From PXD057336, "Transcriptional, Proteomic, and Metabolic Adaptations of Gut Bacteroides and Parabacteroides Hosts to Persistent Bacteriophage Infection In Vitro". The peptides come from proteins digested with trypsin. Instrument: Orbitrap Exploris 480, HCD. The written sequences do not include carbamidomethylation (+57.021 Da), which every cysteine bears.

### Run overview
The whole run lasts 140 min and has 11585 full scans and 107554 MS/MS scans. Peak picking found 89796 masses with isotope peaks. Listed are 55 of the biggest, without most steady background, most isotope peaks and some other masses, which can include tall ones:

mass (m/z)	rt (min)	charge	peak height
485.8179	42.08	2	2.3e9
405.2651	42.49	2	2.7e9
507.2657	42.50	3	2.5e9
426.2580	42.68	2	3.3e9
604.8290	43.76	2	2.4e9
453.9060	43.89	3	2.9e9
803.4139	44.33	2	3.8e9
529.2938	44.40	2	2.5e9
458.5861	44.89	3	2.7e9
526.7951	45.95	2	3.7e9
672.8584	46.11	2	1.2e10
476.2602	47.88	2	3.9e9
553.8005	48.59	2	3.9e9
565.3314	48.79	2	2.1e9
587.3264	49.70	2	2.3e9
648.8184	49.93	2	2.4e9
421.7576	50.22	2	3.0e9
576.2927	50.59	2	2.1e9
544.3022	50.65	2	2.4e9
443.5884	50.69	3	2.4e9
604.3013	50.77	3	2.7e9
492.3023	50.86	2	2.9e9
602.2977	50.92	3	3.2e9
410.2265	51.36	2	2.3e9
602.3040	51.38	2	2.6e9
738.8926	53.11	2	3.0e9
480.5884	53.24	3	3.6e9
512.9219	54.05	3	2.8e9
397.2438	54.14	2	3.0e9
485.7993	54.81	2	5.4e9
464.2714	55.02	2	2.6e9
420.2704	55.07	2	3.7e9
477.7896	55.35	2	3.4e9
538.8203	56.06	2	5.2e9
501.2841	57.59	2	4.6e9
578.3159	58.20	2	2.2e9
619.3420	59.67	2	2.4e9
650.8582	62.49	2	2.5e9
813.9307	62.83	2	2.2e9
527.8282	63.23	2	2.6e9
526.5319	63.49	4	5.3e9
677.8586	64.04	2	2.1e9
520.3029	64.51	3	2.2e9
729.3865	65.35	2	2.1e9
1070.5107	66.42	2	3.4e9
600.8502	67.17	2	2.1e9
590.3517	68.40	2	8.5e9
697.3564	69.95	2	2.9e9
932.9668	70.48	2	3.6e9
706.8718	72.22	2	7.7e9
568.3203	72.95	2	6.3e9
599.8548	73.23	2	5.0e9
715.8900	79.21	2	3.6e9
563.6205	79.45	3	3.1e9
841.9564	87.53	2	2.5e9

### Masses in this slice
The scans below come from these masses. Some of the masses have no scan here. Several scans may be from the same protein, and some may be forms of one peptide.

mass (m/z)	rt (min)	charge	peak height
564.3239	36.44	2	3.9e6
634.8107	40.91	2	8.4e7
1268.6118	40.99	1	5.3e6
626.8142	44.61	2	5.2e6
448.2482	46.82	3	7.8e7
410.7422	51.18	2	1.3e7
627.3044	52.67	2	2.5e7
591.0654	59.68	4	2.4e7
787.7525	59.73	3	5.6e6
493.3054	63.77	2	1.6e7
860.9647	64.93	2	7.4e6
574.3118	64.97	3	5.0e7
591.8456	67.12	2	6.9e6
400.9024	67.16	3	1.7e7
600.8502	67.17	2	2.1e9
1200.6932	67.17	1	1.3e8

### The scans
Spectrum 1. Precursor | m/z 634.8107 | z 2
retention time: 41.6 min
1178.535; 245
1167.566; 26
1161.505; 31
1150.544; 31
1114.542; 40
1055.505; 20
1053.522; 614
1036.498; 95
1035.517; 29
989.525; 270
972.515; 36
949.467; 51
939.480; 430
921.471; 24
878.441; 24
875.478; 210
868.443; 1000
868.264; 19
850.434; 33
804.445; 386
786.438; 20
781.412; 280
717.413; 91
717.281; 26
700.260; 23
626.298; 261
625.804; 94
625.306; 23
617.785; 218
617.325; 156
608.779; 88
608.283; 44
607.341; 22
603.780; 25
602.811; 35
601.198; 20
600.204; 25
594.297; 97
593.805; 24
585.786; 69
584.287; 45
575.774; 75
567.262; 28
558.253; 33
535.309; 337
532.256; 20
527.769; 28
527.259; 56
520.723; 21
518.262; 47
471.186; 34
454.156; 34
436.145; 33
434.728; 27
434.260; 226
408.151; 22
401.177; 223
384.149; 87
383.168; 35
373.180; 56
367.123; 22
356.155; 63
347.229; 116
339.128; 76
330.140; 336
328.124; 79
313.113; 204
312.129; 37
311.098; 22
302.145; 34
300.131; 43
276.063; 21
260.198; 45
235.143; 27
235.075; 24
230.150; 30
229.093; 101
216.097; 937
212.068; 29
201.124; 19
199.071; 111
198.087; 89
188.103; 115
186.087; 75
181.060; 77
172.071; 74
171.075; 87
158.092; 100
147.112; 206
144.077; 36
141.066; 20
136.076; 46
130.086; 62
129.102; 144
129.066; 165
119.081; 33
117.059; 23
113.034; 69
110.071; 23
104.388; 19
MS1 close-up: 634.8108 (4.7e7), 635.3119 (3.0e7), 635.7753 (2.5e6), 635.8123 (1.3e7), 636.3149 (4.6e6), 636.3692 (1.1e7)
Interpreted peaks: 129.10 -> y(1)-H2O, 130.09 -> y(1)-NH3, 147.11 -> y(1), 158.09 -> int. NA-CO, 186.09 -> int. NA, 188.10 -> a(2), 198.09 -> b(2)-H2O, 199.07 -> b(2)-NH3, 201.12 -> int. VT, 216.10 -> b(2), 229.09 -> int. NN, 235.08 -> int. SM[Oxidation], 260.20 -> y(2), 300.13 -> int. NNA, 302.15 -> a(3), 312.13 -> b(3)-H2O, 313.11 -> b(3)-NH3, 330.14 -> b(3), 347.23 -> y(3), 373.18 -> a(4), 383.17 -> b(4)-H2O, 384.15 -> b(4)-NH3, 401.18 -> b(4), 434.26 -> y(4), 434.73 -> y(8)++, 471.19 -> b(5)-NH3, 518.26 -> y(10)-H2O++, 527.26 -> y(10)++, 535.31 -> y(5), 575.77 -> y(11)-NH3++, 584.29 -> y(11)++, 602.81 -> precursor-CH4SO++, 625.80 -> precursor-H2O++, 626.30 -> precursor-NH3++, 717.28 -> b(7)-NH3, 717.41 -> y(7)-CH4SO, 781.41 -> y(7), 804.45 -> y(8)-CH4SO, 850.43 -> y(8)-H2O, 868.44 -> y(8), 875.48 -> y(9)-CH4SO, 921.47 -> y(9)-H2O, 939.48 -> y(9), 989.53 -> y(10)-CH4SO, 1035.52 -> y(10)-H2O, 1036.50 -> y(10)-NH3, 1053.52 -> y(10), 1150.54 -> y(11)-NH3, 1167.57 -> y(11)
Best hit: TNNASM[Oxidation]VTSSLK
Assignment confidence: 0.99
Source protein: Tetratricopeptide repeat protein (DWX27_16610, A0A412P5Y6, Bacteroides intestinalis)

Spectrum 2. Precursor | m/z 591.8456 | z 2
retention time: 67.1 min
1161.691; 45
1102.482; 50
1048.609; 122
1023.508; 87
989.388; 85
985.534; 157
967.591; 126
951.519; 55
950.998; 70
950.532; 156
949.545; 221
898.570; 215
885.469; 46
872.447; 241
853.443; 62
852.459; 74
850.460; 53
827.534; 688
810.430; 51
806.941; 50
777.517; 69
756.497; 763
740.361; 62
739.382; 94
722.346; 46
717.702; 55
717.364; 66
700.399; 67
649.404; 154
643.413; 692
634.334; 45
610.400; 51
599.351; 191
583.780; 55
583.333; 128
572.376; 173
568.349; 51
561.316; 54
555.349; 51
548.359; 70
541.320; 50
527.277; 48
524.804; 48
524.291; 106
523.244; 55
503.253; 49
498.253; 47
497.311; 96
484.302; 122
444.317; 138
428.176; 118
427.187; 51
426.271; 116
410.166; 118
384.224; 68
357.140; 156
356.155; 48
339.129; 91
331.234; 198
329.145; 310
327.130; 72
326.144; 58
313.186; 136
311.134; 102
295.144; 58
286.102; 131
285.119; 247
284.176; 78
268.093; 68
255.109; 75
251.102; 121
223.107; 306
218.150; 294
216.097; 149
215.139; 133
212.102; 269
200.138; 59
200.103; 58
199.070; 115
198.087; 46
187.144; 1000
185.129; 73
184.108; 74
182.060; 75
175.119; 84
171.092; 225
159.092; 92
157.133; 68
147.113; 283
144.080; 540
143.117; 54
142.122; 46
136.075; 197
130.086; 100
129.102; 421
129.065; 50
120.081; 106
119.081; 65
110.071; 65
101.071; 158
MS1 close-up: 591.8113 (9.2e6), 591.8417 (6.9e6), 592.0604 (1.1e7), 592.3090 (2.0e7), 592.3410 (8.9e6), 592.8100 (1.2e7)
Interpreted peaks: 101.07 -> imm. Q, 129.10 -> y(1)-H2O, 130.09 -> y(1)-NH3, 147.11 -> y(1), 198.09 -> b(2)-H2O, 199.07 -> b(2)-NH3, 200.14 -> y(2)-H2O, 212.10 -> int. S[Dehydrated]AA, 216.10 -> b(2), 218.15 -> y(2), 255.11 -> int. NS[Dehydrated]A, 268.09 -> b(3)-NH3, 285.12 -> b(3), 313.19 -> int. LAQ, 326.14 -> int. NS[Dehydrated]AA, 331.23 -> y(3), 339.13 -> b(4)-NH3, 356.16 -> b(4), 384.22 -> int. ALAQ, 410.17 -> b(5)-NH3, 426.27 -> int. LAQI, 444.32 -> y(4), 484.30 -> y(10)++, 541.32 -> y(11)++, 555.35 -> y(5)-NH3, 572.38 -> y(5), 583.33 -> precursor-NH3++, 643.41 -> y(6), 722.35 -> b(8)-NH3, 756.50 -> y(7), 827.53 -> y(8), 852.46 -> b(9), 898.57 -> y(9), 967.59 -> y(10)
Best hit: TNS[Dehydrated]AALAQILAK
Assignment confidence: 0.90
Source protein: Tetratricopeptide repeat protein (DWX27_16610, A0A412P5Y6, Bacteroides intestinalis)

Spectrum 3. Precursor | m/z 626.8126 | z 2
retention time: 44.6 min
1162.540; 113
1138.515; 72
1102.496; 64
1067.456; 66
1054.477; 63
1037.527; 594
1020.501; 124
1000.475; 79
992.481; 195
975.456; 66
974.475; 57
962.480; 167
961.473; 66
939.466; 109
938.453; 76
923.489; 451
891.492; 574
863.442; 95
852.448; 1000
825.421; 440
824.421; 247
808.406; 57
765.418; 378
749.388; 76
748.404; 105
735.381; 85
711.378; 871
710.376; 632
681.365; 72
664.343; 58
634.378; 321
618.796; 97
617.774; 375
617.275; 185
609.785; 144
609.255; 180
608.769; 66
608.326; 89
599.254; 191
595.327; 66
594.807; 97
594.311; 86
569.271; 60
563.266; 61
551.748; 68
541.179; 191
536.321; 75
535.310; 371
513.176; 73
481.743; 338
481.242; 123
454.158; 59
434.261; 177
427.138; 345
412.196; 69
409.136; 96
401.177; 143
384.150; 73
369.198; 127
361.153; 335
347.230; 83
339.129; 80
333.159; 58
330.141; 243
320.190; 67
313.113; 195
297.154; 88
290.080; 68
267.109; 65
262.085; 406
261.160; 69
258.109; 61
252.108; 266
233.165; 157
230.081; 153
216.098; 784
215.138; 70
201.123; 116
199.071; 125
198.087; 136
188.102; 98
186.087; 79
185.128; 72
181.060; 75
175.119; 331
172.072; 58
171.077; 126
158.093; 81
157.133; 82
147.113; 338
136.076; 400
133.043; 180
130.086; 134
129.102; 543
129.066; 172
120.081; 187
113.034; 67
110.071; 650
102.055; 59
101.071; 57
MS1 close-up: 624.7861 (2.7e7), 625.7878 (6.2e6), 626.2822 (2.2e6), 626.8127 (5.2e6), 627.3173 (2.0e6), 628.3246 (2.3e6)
Against scan 1, this peptide measures about 16.00 Da lighter. The peaks in common include that scan's b(2), b(3), b(4), y(1), y(3), y(4) and y(5). Moved by the same mass: that scan's y(7) to 765.42, y(8) to 852.45, y(9) to 923.49, y(10) to 1037.53.
Interpreted peaks: 129.10 -> y(1)-H2O, 130.09 -> y(1)-NH3, 147.11 -> y(1), 188.10 -> a(2), 198.09 -> b(2)-H2O, 199.07 -> b(2)-NH3, 216.10 -> b(2), 313.11 -> b(3)-NH3, 330.14 -> b(3), 347.23 -> y(3), 384.15 -> b(4)-NH3, 401.18 -> b(4), 434.26 -> y(4), 535.31 -> y(5), 634.38 -> y(6), 765.42 -> y(7), 852.45 -> y(8), 923.49 -> y(9), 1020.50 -> y(10)-NH3, 1037.53 -> y(10)
Best hit: TNNASMVTSSLK
Assignment confidence: 0.99
Source protein: Tetratricopeptide repeat protein (DWX27_16610, A0A412P5Y6, Bacteroides intestinalis)

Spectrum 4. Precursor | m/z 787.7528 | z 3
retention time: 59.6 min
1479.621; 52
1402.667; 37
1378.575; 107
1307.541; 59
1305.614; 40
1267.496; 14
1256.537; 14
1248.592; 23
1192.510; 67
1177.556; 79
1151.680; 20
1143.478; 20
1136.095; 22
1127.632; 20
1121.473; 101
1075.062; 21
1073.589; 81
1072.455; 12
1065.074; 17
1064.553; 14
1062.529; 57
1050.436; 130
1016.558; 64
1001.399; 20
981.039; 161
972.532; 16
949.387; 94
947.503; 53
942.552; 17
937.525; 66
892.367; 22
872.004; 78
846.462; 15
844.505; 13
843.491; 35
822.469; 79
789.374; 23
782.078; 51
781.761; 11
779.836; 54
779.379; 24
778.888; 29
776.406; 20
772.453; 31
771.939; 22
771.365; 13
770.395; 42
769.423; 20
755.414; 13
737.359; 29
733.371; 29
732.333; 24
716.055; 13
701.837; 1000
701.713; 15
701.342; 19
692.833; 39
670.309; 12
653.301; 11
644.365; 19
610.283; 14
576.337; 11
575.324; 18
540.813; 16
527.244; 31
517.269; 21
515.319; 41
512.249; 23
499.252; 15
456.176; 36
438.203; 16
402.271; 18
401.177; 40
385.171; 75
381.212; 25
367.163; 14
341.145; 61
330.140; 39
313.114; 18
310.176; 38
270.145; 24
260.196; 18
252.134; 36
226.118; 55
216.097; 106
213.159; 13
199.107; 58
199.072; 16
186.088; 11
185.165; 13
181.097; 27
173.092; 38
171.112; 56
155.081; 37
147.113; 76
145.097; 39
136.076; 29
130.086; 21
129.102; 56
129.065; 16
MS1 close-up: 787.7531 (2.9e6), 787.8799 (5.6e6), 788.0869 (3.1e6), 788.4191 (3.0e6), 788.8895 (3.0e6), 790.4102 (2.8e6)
Relative to scan 3, this peptide measures about 1108.63 Da heavier. The peaks in common include scan 3's b(2), b(3), b(4) and y(1).
Interpreted peaks: 129.10 -> y(1)-H2O, 130.09 -> y(1)-NH3, 147.11 -> y(1), 171.11 -> int. AV, 186.09 -> int. NA, 199.07 -> b(2)-NH3, 216.10 -> b(2), 313.11 -> b(3)-NH3, 330.14 -> b(3), 401.18 -> b(4), 515.32 -> y(5), 644.37 -> y(6), 701.34 -> b(14)-H2O++, 701.84 -> b(14)-NH3++, 716.06 -> y(21)+++, 771.94 -> y(15)++, 772.45 -> y(7), 782.08 -> precursor-NH3+++, 822.47 -> y(16)++, 843.49 -> y(8), 872.00 -> y(17)++, 937.53 -> y(18)++, 942.55 -> y(9), 972.53 -> y(19)-NH3++, 981.04 -> y(19)++, 1016.56 -> y(20)++, 1065.07 -> y(21)-NH3++, 1073.59 -> y(21)++, 1127.63 -> y(11), 1402.67 -> b(14)-NH3
Best hit: TNNASMVTSSLKNAVAKEPSLAK
Assignment confidence: 0.99
Source protein: Tetratricopeptide repeat protein (DWX27_16610, A0A412P5Y6, Bacteroides intestinalis)

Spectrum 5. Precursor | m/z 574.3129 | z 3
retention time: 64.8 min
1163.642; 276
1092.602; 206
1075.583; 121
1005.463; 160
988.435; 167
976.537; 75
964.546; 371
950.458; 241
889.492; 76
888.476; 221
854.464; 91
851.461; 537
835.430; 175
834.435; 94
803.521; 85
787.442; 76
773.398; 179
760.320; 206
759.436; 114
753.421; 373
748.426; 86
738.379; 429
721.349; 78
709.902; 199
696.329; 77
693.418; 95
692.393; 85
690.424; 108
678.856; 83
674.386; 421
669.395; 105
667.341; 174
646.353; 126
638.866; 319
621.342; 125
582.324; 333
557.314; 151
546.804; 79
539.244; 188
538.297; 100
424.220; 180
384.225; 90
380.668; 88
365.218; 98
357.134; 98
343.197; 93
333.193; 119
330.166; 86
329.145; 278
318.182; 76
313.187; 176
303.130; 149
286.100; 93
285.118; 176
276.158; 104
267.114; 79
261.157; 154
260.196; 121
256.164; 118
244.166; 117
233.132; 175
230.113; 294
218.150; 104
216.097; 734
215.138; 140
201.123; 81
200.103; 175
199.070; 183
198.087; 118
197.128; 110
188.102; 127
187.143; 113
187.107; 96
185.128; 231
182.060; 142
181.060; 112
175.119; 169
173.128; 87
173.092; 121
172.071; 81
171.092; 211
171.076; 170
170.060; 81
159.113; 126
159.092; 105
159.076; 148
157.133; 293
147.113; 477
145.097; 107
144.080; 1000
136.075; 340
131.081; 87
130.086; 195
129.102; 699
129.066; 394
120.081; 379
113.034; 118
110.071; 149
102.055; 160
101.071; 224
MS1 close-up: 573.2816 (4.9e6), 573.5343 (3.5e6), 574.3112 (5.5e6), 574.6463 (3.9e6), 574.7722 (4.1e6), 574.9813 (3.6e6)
Compared with scan 2, this peptide measures about 538.24 Da heavier. Shared peaks include that scan's b(2) and y(1). Shifted by that mass, divided by the ion's charge: that scan's y(10)++ to 753.42 (y(14)++ here).
Interpreted peaks: 101.07 -> imm. Q, 129.10 -> y(1)-H2O, 130.09 -> y(1)-NH3, 131.08 -> y(2)++, 136.08 -> imm. Y, 147.11 -> y(1), 188.10 -> a(2), 198.09 -> b(2)-H2O, 199.07 -> b(2)-NH3, 216.10 -> b(2), 230.11 -> int. SAA, 256.16 -> int. AAL, 261.16 -> y(2), 285.12 -> b(3)-H2O, 286.10 -> b(3)-NH3, 303.13 -> b(3), 313.19 -> int. LAQ, 343.20 -> int. SAAL, 384.23 -> int. ALAQ, 424.22 -> y(3), 538.30 -> y(9)-NH3++, 539.24 -> y(4), 546.80 -> y(9)++, 582.32 -> y(10)++, 638.87 -> y(11)++, 667.34 -> y(5), 674.39 -> y(12)++, 709.90 -> y(13)++, 721.35 -> y(6)-NH3, 738.38 -> y(6), 753.42 -> y(14)++, 834.44 -> y(7)-NH3, 851.46 -> y(7), 964.55 -> y(8), 1075.58 -> y(9)-NH3, 1092.60 -> y(9), 1163.64 -> y(10)
Best hit: TNSAALAQILAKDYNK
Assignment confidence: 0.99
Source protein: Tetratricopeptide repeat protein (DWX27_16610, A0A412P5Y6, Bacteroides intestinalis)

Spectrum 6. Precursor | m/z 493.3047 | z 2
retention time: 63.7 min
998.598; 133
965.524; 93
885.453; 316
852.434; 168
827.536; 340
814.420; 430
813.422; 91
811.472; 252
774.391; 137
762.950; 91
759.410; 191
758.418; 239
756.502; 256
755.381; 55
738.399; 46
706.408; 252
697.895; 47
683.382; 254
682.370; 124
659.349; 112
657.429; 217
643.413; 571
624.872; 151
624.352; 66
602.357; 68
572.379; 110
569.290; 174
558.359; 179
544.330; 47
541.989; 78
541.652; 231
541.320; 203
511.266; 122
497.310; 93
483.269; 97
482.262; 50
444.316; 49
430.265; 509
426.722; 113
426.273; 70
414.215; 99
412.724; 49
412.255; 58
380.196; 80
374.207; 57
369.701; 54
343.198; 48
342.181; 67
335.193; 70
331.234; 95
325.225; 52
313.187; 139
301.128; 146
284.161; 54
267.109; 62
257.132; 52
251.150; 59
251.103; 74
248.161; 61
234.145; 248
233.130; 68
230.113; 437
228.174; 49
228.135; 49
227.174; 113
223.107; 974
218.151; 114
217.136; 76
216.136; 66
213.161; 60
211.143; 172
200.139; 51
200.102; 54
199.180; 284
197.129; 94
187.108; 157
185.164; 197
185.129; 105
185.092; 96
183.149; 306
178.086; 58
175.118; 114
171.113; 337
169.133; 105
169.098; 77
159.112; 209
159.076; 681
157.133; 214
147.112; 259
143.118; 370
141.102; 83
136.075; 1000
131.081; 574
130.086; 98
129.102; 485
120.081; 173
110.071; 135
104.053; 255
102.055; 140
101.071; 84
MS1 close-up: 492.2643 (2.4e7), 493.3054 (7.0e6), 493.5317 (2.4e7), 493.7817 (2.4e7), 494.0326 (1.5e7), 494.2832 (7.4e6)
Relative to scan 2, the neutral mass is about 197.08 Da lighter. The peaks in common include scan 2's y(1), y(2), y(3), y(4), y(5), y(6), y(7) and y(8). Moved by the same mass: scan 2's b(4) to 159.08 (b(2) here).
Interpreted peaks: 101.07 -> imm. Q, 129.10 -> y(1)-H2O, 130.09 -> y(1)-NH3, 131.08 -> a(2), 147.11 -> y(1), 159.08 -> b(2), 200.14 -> y(2)-H2O, 218.15 -> y(2), 230.11 -> b(3), 313.19 -> int. LAQ, 331.23 -> y(3), 343.20 -> b(4), 426.27 -> int. LAQI, 444.32 -> y(4), 572.38 -> y(5), 643.41 -> y(6), 756.50 -> y(7), 827.54 -> y(8)
Best hit: SAALAQILAK
Assignment confidence: 0.99
Source protein: Tetratricopeptide repeat protein (DWX27_16610, A0A412P5Y6, Bacteroides intestinalis)

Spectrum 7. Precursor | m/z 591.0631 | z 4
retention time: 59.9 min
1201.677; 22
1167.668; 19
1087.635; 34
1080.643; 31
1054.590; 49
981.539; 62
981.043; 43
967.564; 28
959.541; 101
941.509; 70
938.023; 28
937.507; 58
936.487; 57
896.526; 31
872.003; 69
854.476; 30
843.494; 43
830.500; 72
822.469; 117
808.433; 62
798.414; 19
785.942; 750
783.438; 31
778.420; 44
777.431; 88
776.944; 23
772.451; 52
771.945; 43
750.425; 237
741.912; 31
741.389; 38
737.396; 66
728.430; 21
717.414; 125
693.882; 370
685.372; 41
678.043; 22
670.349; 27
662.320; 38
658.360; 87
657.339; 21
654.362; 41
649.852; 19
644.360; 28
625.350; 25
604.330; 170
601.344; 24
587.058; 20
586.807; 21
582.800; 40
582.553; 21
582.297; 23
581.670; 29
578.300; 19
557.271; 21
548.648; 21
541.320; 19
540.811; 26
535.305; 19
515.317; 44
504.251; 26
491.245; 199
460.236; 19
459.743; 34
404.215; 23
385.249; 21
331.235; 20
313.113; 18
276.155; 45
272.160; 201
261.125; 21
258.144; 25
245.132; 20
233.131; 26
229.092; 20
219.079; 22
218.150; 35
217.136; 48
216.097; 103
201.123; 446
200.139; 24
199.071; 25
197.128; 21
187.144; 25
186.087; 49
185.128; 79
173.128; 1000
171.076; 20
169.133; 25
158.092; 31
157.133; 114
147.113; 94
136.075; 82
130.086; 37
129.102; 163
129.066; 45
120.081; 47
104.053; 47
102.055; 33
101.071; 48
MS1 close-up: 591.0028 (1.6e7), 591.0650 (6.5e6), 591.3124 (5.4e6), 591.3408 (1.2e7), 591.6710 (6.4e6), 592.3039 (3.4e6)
Same neutral mass as scan 4, in a different charge state and at about the same time. Shared peaks include that scan's y(5), y(6), y(7), y(8), y(15)++, y(16)++, y(17)++ and y(19)++.
Interpreted peaks: 102.06 -> imm. E, 104.05 -> imm. M, 129.10 -> y(1)-H2O, 130.09 -> y(1)-NH3, 147.11 -> y(1), 199.07 -> b(2)-NH3, 200.14 -> y(2)-H2O, 201.12 -> y(2)-NH3, 216.10 -> b(2), 218.15 -> y(2), 313.11 -> b(3)-NH3, 331.24 -> y(3), 515.32 -> y(5), 548.65 -> y(16)+++, 581.67 -> y(17)+++, 586.81 -> precursor-NH3++++, 587.06 -> precursor-NH3++++ isotope, 625.35 -> y(18)+++, 644.36 -> y(6), 654.36 -> y(19)+++, 678.04 -> y(20)+++, 728.43 -> y(14)++, 771.95 -> y(15)++, 772.45 -> y(7), 822.47 -> y(16)++, 843.49 -> y(8), 872.00 -> y(17)++, 981.04 -> y(19)++, 981.54 -> y(19)++ isotope
Best hit: TNNASMVTSSLKNAVAKEPSLAK
Assignment confidence: 0.99
Source protein: Tetratricopeptide repeat protein (DWX27_16610, A0A412P5Y6, Bacteroides intestinalis)
Probably co-isolated: SLAIANNKELLISQEK, 3+, precursor 591.00. Ions: 272.16 -> b(3), 276.16 -> y(2), 404.22 -> y(3), 491.25 -> y(4), 604.33 -> y(5), 717.41 -> y(6), 830.50 -> y(7), 941.51 -> b(9), 959.54 -> y(8), 1054.59 -> b(10), 1087.64 -> y(9), 1167.67 -> b(11), 1201.68 -> y(10)

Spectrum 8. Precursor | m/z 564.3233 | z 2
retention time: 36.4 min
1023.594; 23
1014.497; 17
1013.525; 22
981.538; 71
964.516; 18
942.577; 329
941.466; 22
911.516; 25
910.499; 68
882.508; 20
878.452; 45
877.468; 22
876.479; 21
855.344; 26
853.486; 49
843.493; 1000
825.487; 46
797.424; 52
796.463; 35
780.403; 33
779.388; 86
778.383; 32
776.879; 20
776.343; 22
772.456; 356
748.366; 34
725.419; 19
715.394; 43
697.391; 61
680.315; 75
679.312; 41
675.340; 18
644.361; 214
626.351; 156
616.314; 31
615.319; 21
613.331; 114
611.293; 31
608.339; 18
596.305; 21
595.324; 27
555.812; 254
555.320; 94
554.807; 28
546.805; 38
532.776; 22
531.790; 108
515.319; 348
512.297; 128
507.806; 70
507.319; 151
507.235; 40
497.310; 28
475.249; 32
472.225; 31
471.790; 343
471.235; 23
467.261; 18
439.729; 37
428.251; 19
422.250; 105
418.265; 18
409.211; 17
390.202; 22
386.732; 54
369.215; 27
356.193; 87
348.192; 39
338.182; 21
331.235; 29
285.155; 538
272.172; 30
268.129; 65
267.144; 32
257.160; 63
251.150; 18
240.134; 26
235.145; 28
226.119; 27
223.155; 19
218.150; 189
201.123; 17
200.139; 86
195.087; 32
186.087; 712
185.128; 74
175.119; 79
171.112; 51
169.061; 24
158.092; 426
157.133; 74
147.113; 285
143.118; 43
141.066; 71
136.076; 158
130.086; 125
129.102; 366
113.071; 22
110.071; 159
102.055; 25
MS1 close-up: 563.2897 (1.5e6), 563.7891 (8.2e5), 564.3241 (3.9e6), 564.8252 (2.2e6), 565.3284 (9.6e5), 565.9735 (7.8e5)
Against scan 7, the neutral mass is about 1233.59 Da lighter. Shared peaks include scan 7's y(1), y(2), y(3), y(5), y(6), y(7) and y(8).
Interpreted peaks: 102.06 -> imm. E, 129.10 -> y(1)-H2O, 130.09 -> y(1)-NH3, 143.12 -> int. AV-CO, 147.11 -> y(1), 157.13 -> int. LA-CO, 158.09 -> a(2), 169.06 -> b(2)-NH3, 171.11 -> int. AV, 185.13 -> int. LA, 186.09 -> b(2), 200.14 -> y(2)-H2O, 201.12 -> y(2)-NH3, 218.15 -> y(2), 257.16 -> a(3), 267.14 -> b(3)-H2O, 268.13 -> b(3)-NH3, 285.16 -> b(3), 331.24 -> y(3), 338.18 -> b(4)-H2O, 356.19 -> b(4), 369.22 -> int. PSLA, 386.73 -> y(7)++, 390.20 -> b(8)-H2O++, 418.27 -> y(4), 422.25 -> y(8)++, 428.25 -> int. VAKE, 467.26 -> b(5)-NH3, 497.31 -> y(5)-H2O, 515.32 -> y(5), 555.32 -> precursor-H2O++, 555.81 -> precursor-NH3++, 595.32 -> b(6)-H2O, 596.31 -> b(6)-NH3, 613.33 -> b(6), 626.35 -> y(6)-H2O, 644.36 -> y(6), 772.46 -> y(7), 825.49 -> y(8)-H2O, 843.49 -> y(8), 882.51 -> a(9), 910.50 -> b(9), 964.52 -> b(10)-NH3, 981.54 -> b(10)
Best hit: NAVAKEPSLAK
Assignment confidence: 0.99
Source protein: Tetratricopeptide repeat protein (DWX27_16610, A0A412P5Y6, Bacteroides intestinalis)

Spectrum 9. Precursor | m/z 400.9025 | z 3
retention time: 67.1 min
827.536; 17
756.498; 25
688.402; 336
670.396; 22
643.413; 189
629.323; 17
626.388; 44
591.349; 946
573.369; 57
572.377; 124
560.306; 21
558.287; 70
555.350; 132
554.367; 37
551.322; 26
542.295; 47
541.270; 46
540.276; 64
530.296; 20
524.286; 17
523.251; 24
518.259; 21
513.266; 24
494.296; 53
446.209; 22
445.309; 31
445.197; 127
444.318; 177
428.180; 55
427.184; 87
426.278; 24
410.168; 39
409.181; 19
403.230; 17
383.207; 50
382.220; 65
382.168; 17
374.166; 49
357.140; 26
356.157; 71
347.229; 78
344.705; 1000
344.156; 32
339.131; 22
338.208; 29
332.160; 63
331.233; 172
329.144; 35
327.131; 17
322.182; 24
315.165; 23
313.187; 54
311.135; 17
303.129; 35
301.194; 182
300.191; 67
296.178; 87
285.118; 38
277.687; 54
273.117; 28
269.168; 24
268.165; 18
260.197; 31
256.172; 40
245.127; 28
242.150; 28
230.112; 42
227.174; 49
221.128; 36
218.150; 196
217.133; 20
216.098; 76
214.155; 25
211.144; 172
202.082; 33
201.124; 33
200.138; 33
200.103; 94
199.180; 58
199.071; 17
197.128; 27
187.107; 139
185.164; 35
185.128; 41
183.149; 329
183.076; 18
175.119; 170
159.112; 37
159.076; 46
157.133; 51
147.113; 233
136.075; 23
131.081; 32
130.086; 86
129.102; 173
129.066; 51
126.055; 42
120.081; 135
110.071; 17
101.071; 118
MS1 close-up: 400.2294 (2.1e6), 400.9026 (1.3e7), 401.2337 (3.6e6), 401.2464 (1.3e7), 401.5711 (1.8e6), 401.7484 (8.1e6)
Relative to scan 2, the neutral mass is about 18.01 Da heavier. Recurring here: that scan's y(1), y(2), y(3), y(4), y(5), y(6), y(7) and y(8). Shifted by that mass: that scan's b(3) to 303.13, b(4) to 374.17.
Interpreted peaks: 101.07 -> imm. Q, 129.10 -> y(1)-H2O, 130.09 -> y(1)-NH3, 147.11 -> y(1), 199.07 -> b(2)-NH3, 200.14 -> y(2)-H2O, 201.12 -> y(2)-NH3, 216.10 -> b(2), 218.15 -> y(2), 230.11 -> int. SAA, 273.12 -> int. NSA, 285.12 -> b(3)-H2O, 303.13 -> b(3), 313.19 -> int. LAQ, 331.23 -> y(3), 344.16 -> int. NSAA, 356.16 -> b(4)-H2O, 357.14 -> b(4)-NH3, 374.17 -> b(4), 428.18 -> b(5)-NH3, 444.32 -> y(4), 530.30 -> a(6), 540.28 -> b(6)-H2O, 555.35 -> y(5)-NH3, 558.29 -> b(6), 572.38 -> y(5), 626.39 -> y(6)-NH3, 629.32 -> b(7), 643.41 -> y(6), 756.50 -> y(7), 827.54 -> y(8)
Best hit: TNSAALAQILAK
Assignment confidence: 0.99
Source protein: Tetratricopeptide repeat protein (DWX27_16610, A0A412P5Y6, Bacteroides intestinalis)
Probably co-isolated: LPPFSLK, 2+, precursor 401.25. Ions: 211.14 -> b(2), 260.20 -> y(2), 347.23 -> y(3), 494.30 -> y(4), 542.30 -> b(5), 591.35 -> y(5), 688.40 -> y(6)

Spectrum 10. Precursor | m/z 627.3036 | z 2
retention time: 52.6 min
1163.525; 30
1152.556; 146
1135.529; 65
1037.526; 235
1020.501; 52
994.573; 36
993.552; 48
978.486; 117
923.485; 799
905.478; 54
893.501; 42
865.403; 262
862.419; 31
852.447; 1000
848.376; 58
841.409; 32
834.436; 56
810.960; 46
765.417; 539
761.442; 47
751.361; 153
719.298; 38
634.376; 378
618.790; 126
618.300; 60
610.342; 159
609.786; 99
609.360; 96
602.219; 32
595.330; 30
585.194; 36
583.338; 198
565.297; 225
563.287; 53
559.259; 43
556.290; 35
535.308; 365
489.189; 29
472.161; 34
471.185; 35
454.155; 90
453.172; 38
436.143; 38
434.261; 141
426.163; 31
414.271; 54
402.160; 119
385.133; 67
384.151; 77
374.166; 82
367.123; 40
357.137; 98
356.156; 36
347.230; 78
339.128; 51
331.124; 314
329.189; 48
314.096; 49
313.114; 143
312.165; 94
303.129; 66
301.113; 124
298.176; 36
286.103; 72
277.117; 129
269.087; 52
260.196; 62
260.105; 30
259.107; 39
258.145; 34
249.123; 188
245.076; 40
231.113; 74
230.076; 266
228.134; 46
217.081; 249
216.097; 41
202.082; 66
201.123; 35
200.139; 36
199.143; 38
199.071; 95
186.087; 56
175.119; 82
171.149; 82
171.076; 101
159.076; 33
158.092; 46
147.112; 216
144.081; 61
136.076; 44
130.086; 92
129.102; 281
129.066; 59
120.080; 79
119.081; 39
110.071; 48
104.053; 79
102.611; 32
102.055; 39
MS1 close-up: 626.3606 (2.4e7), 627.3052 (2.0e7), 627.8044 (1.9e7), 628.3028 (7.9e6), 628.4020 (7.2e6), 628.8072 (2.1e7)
Compared with scan 3, the neutral mass is about 0.98 Da heavier. Recurring here: that scan's y(3), y(4), y(5), y(6), y(7), y(8), y(9) and y(10). Moved by the same mass: scan 3's b(2) to 217.08, b(3) to 331.12, b(4) to 402.16.
Interpreted peaks: 104.05 -> imm. M, 129.10 -> y(1)-H2O, 130.09 -> y(1)-NH3, 147.11 -> y(1), 158.09 -> int. NA-CO, 159.08 -> int. AS, 186.09 -> int. NA, 199.07 -> b(2)-H2O, 201.12 -> int. VT, 202.08 -> int. N[Deamidated]N-CO, 217.08 -> b(2), 230.08 -> int. N[Deamidated]N, 260.20 -> y(2), 301.11 -> int. N[Deamidated]NA, 303.13 -> a(3), 313.11 -> b(3)-H2O, 314.10 -> b(3)-NH3, 331.12 -> b(3), 347.23 -> y(3), 374.17 -> a(4), 384.15 -> b(4)-H2O, 385.13 -> b(4)-NH3, 402.16 -> b(4), 434.26 -> y(4), 471.19 -> b(5)-H2O, 489.19 -> b(5), 535.31 -> y(5), 602.22 -> b(6)-H2O, 618.30 -> precursor-H2O++, 618.79 -> precursor-NH3++, 634.38 -> y(6), 719.30 -> b(7), 765.42 -> y(7), 834.44 -> y(8)-H2O, 852.45 -> y(8), 905.48 -> y(9)-H2O, 923.49 -> y(9), 1020.50 -> y(10)-NH3, 1037.53 -> y(10), 1135.53 -> y(11)-NH3, 1152.56 -> y(11)
Best hit: TN[Deamidated]NASMVTSSLK
Assignment confidence: 0.99
Source protein: Tetratricopeptide repeat protein (DWX27_16610, A0A412P5Y6, Bacteroides intestinalis)

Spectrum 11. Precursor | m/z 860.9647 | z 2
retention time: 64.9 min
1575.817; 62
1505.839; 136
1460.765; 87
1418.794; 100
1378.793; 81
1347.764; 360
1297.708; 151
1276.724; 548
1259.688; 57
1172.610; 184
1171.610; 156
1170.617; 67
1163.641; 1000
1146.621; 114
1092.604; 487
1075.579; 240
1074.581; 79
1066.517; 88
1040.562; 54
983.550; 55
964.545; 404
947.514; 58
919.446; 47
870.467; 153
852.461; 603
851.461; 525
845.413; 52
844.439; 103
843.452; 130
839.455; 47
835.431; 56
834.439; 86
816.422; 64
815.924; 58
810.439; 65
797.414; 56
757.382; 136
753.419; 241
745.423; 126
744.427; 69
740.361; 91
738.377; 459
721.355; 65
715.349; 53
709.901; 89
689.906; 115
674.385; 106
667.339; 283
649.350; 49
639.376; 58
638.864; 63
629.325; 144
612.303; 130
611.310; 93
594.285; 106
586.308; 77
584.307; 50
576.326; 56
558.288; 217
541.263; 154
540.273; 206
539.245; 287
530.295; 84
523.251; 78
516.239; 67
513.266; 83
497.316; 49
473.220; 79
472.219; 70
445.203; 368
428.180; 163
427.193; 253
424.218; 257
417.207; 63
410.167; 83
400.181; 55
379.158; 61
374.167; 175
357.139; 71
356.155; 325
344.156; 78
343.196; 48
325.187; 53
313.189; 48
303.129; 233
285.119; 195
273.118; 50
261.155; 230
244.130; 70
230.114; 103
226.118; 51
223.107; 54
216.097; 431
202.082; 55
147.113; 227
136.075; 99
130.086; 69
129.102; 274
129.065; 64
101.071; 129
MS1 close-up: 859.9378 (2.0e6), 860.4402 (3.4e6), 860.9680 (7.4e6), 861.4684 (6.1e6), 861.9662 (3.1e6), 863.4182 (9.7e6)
Same neutral mass as scan 5, at another charge and at about the same time. The peaks in common include scan 5's y(7), y(8), y(9), y(10), y(11)++, y(12)++, y(13)++ and y(14)++.
Interpreted peaks: 101.07 -> imm. Q, 129.10 -> y(1)-H2O, 130.09 -> y(1)-NH3, 136.08 -> imm. Y, 147.11 -> y(1), 202.08 -> int. NS, 216.10 -> b(2), 230.11 -> int. SAA, 244.13 -> y(2)-NH3, 261.16 -> y(2), 273.12 -> int. NSA, 285.12 -> b(3)-H2O, 303.13 -> b(3), 313.19 -> int. LAQ, 343.20 -> int. SAAL, 344.16 -> int. NSAA, 356.16 -> b(4)-H2O, 357.14 -> b(4)-NH3, 374.17 -> b(4), 417.21 -> a(5), 424.22 -> y(3), 427.19 -> b(5)-H2O, 428.18 -> b(5)-NH3, 445.20 -> b(5), 530.30 -> a(6), 539.25 -> y(4), 540.27 -> b(6)-H2O, 541.26 -> b(6)-NH3, 558.29 -> b(6), 611.31 -> b(7)-H2O, 612.30 -> b(7)-NH3, 629.33 -> b(7), 638.86 -> y(11)++, 667.34 -> y(5), 674.39 -> y(12)++, 709.90 -> y(13)++, 721.36 -> y(6)-NH3, 738.38 -> y(6), 740.36 -> b(8)-NH3, 753.42 -> y(14)++, 757.38 -> b(8), 810.44 -> y(15)++, 834.44 -> y(7)-NH3, 851.46 -> y(7), 870.47 -> b(9), 947.51 -> y(8)-NH3, 964.55 -> y(8), 983.55 -> b(10), 1075.58 -> y(9)-NH3, 1092.60 -> y(9), 1146.62 -> y(10)-NH3, 1163.64 -> y(10), 1259.69 -> y(11)-NH3, 1276.72 -> y(11), 1297.71 -> b(13), 1347.76 -> y(12), 1418.79 -> y(13), 1460.77 -> b(14), 1505.84 -> y(14)
Best hit: TNSAALAQILAKDYNK
Assignment confidence: 0.99
Source protein: Tetratricopeptide repeat protein (DWX27_16610, A0A412P5Y6, Bacteroides intestinalis)

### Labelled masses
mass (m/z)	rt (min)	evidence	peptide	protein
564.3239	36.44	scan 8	NAVAKEPSLAK	Tetratricopeptide repeat protein (A0A412P5Y6)
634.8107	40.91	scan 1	TNNASM[Oxidation]VTSSLK	Tetratricopeptide repeat protein (A0A412P5Y6)
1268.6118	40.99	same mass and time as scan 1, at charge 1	TNNASM[Oxidation]VTSSLK	Tetratricopeptide repeat protein (A0A412P5Y6)
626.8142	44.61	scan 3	TNNASMVTSSLK	Tetratricopeptide repeat protein (A0A412P5Y6)
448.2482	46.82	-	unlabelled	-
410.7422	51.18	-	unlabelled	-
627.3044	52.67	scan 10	TN[Deamidated]NASMVTSSLK	Tetratricopeptide repeat protein (A0A412P5Y6)
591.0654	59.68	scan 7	TNNASMVTSSLKNAVAKEPSLAK	Tetratricopeptide repeat protein (A0A412P5Y6)
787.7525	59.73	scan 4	TNNASMVTSSLKNAVAKEPSLAK	Tetratricopeptide repeat protein (A0A412P5Y6)
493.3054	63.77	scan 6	SAALAQILAK	Tetratricopeptide repeat protein (A0A412P5Y6)
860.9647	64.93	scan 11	TNSAALAQILAKDYNK	Tetratricopeptide repeat protein (A0A412P5Y6)
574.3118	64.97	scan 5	TNSAALAQILAKDYNK	Tetratricopeptide repeat protein (A0A412P5Y6)
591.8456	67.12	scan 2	TNS[Dehydrated]AALAQILAK	Tetratricopeptide repeat protein (A0A412P5Y6)
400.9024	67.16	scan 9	TNSAALAQILAK	Tetratricopeptide repeat protein (A0A412P5Y6)
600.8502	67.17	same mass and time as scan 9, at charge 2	TNSAALAQILAK	Tetratricopeptide repeat protein (A0A412P5Y6)
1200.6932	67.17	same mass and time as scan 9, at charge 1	TNSAALAQILAK	Tetratricopeptide repeat protein (A0A412P5Y6)

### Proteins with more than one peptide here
- Scans 1, 2, 3, 4, 5, 6, 7, 8, 9, 10 and 11: 6 peptides of Tetratricopeptide repeat protein (DWX27_16610, A0A412P5Y6, Bacteroides intestinalis). These scans cover residues 478-493 and 519-541 of its 563 residues.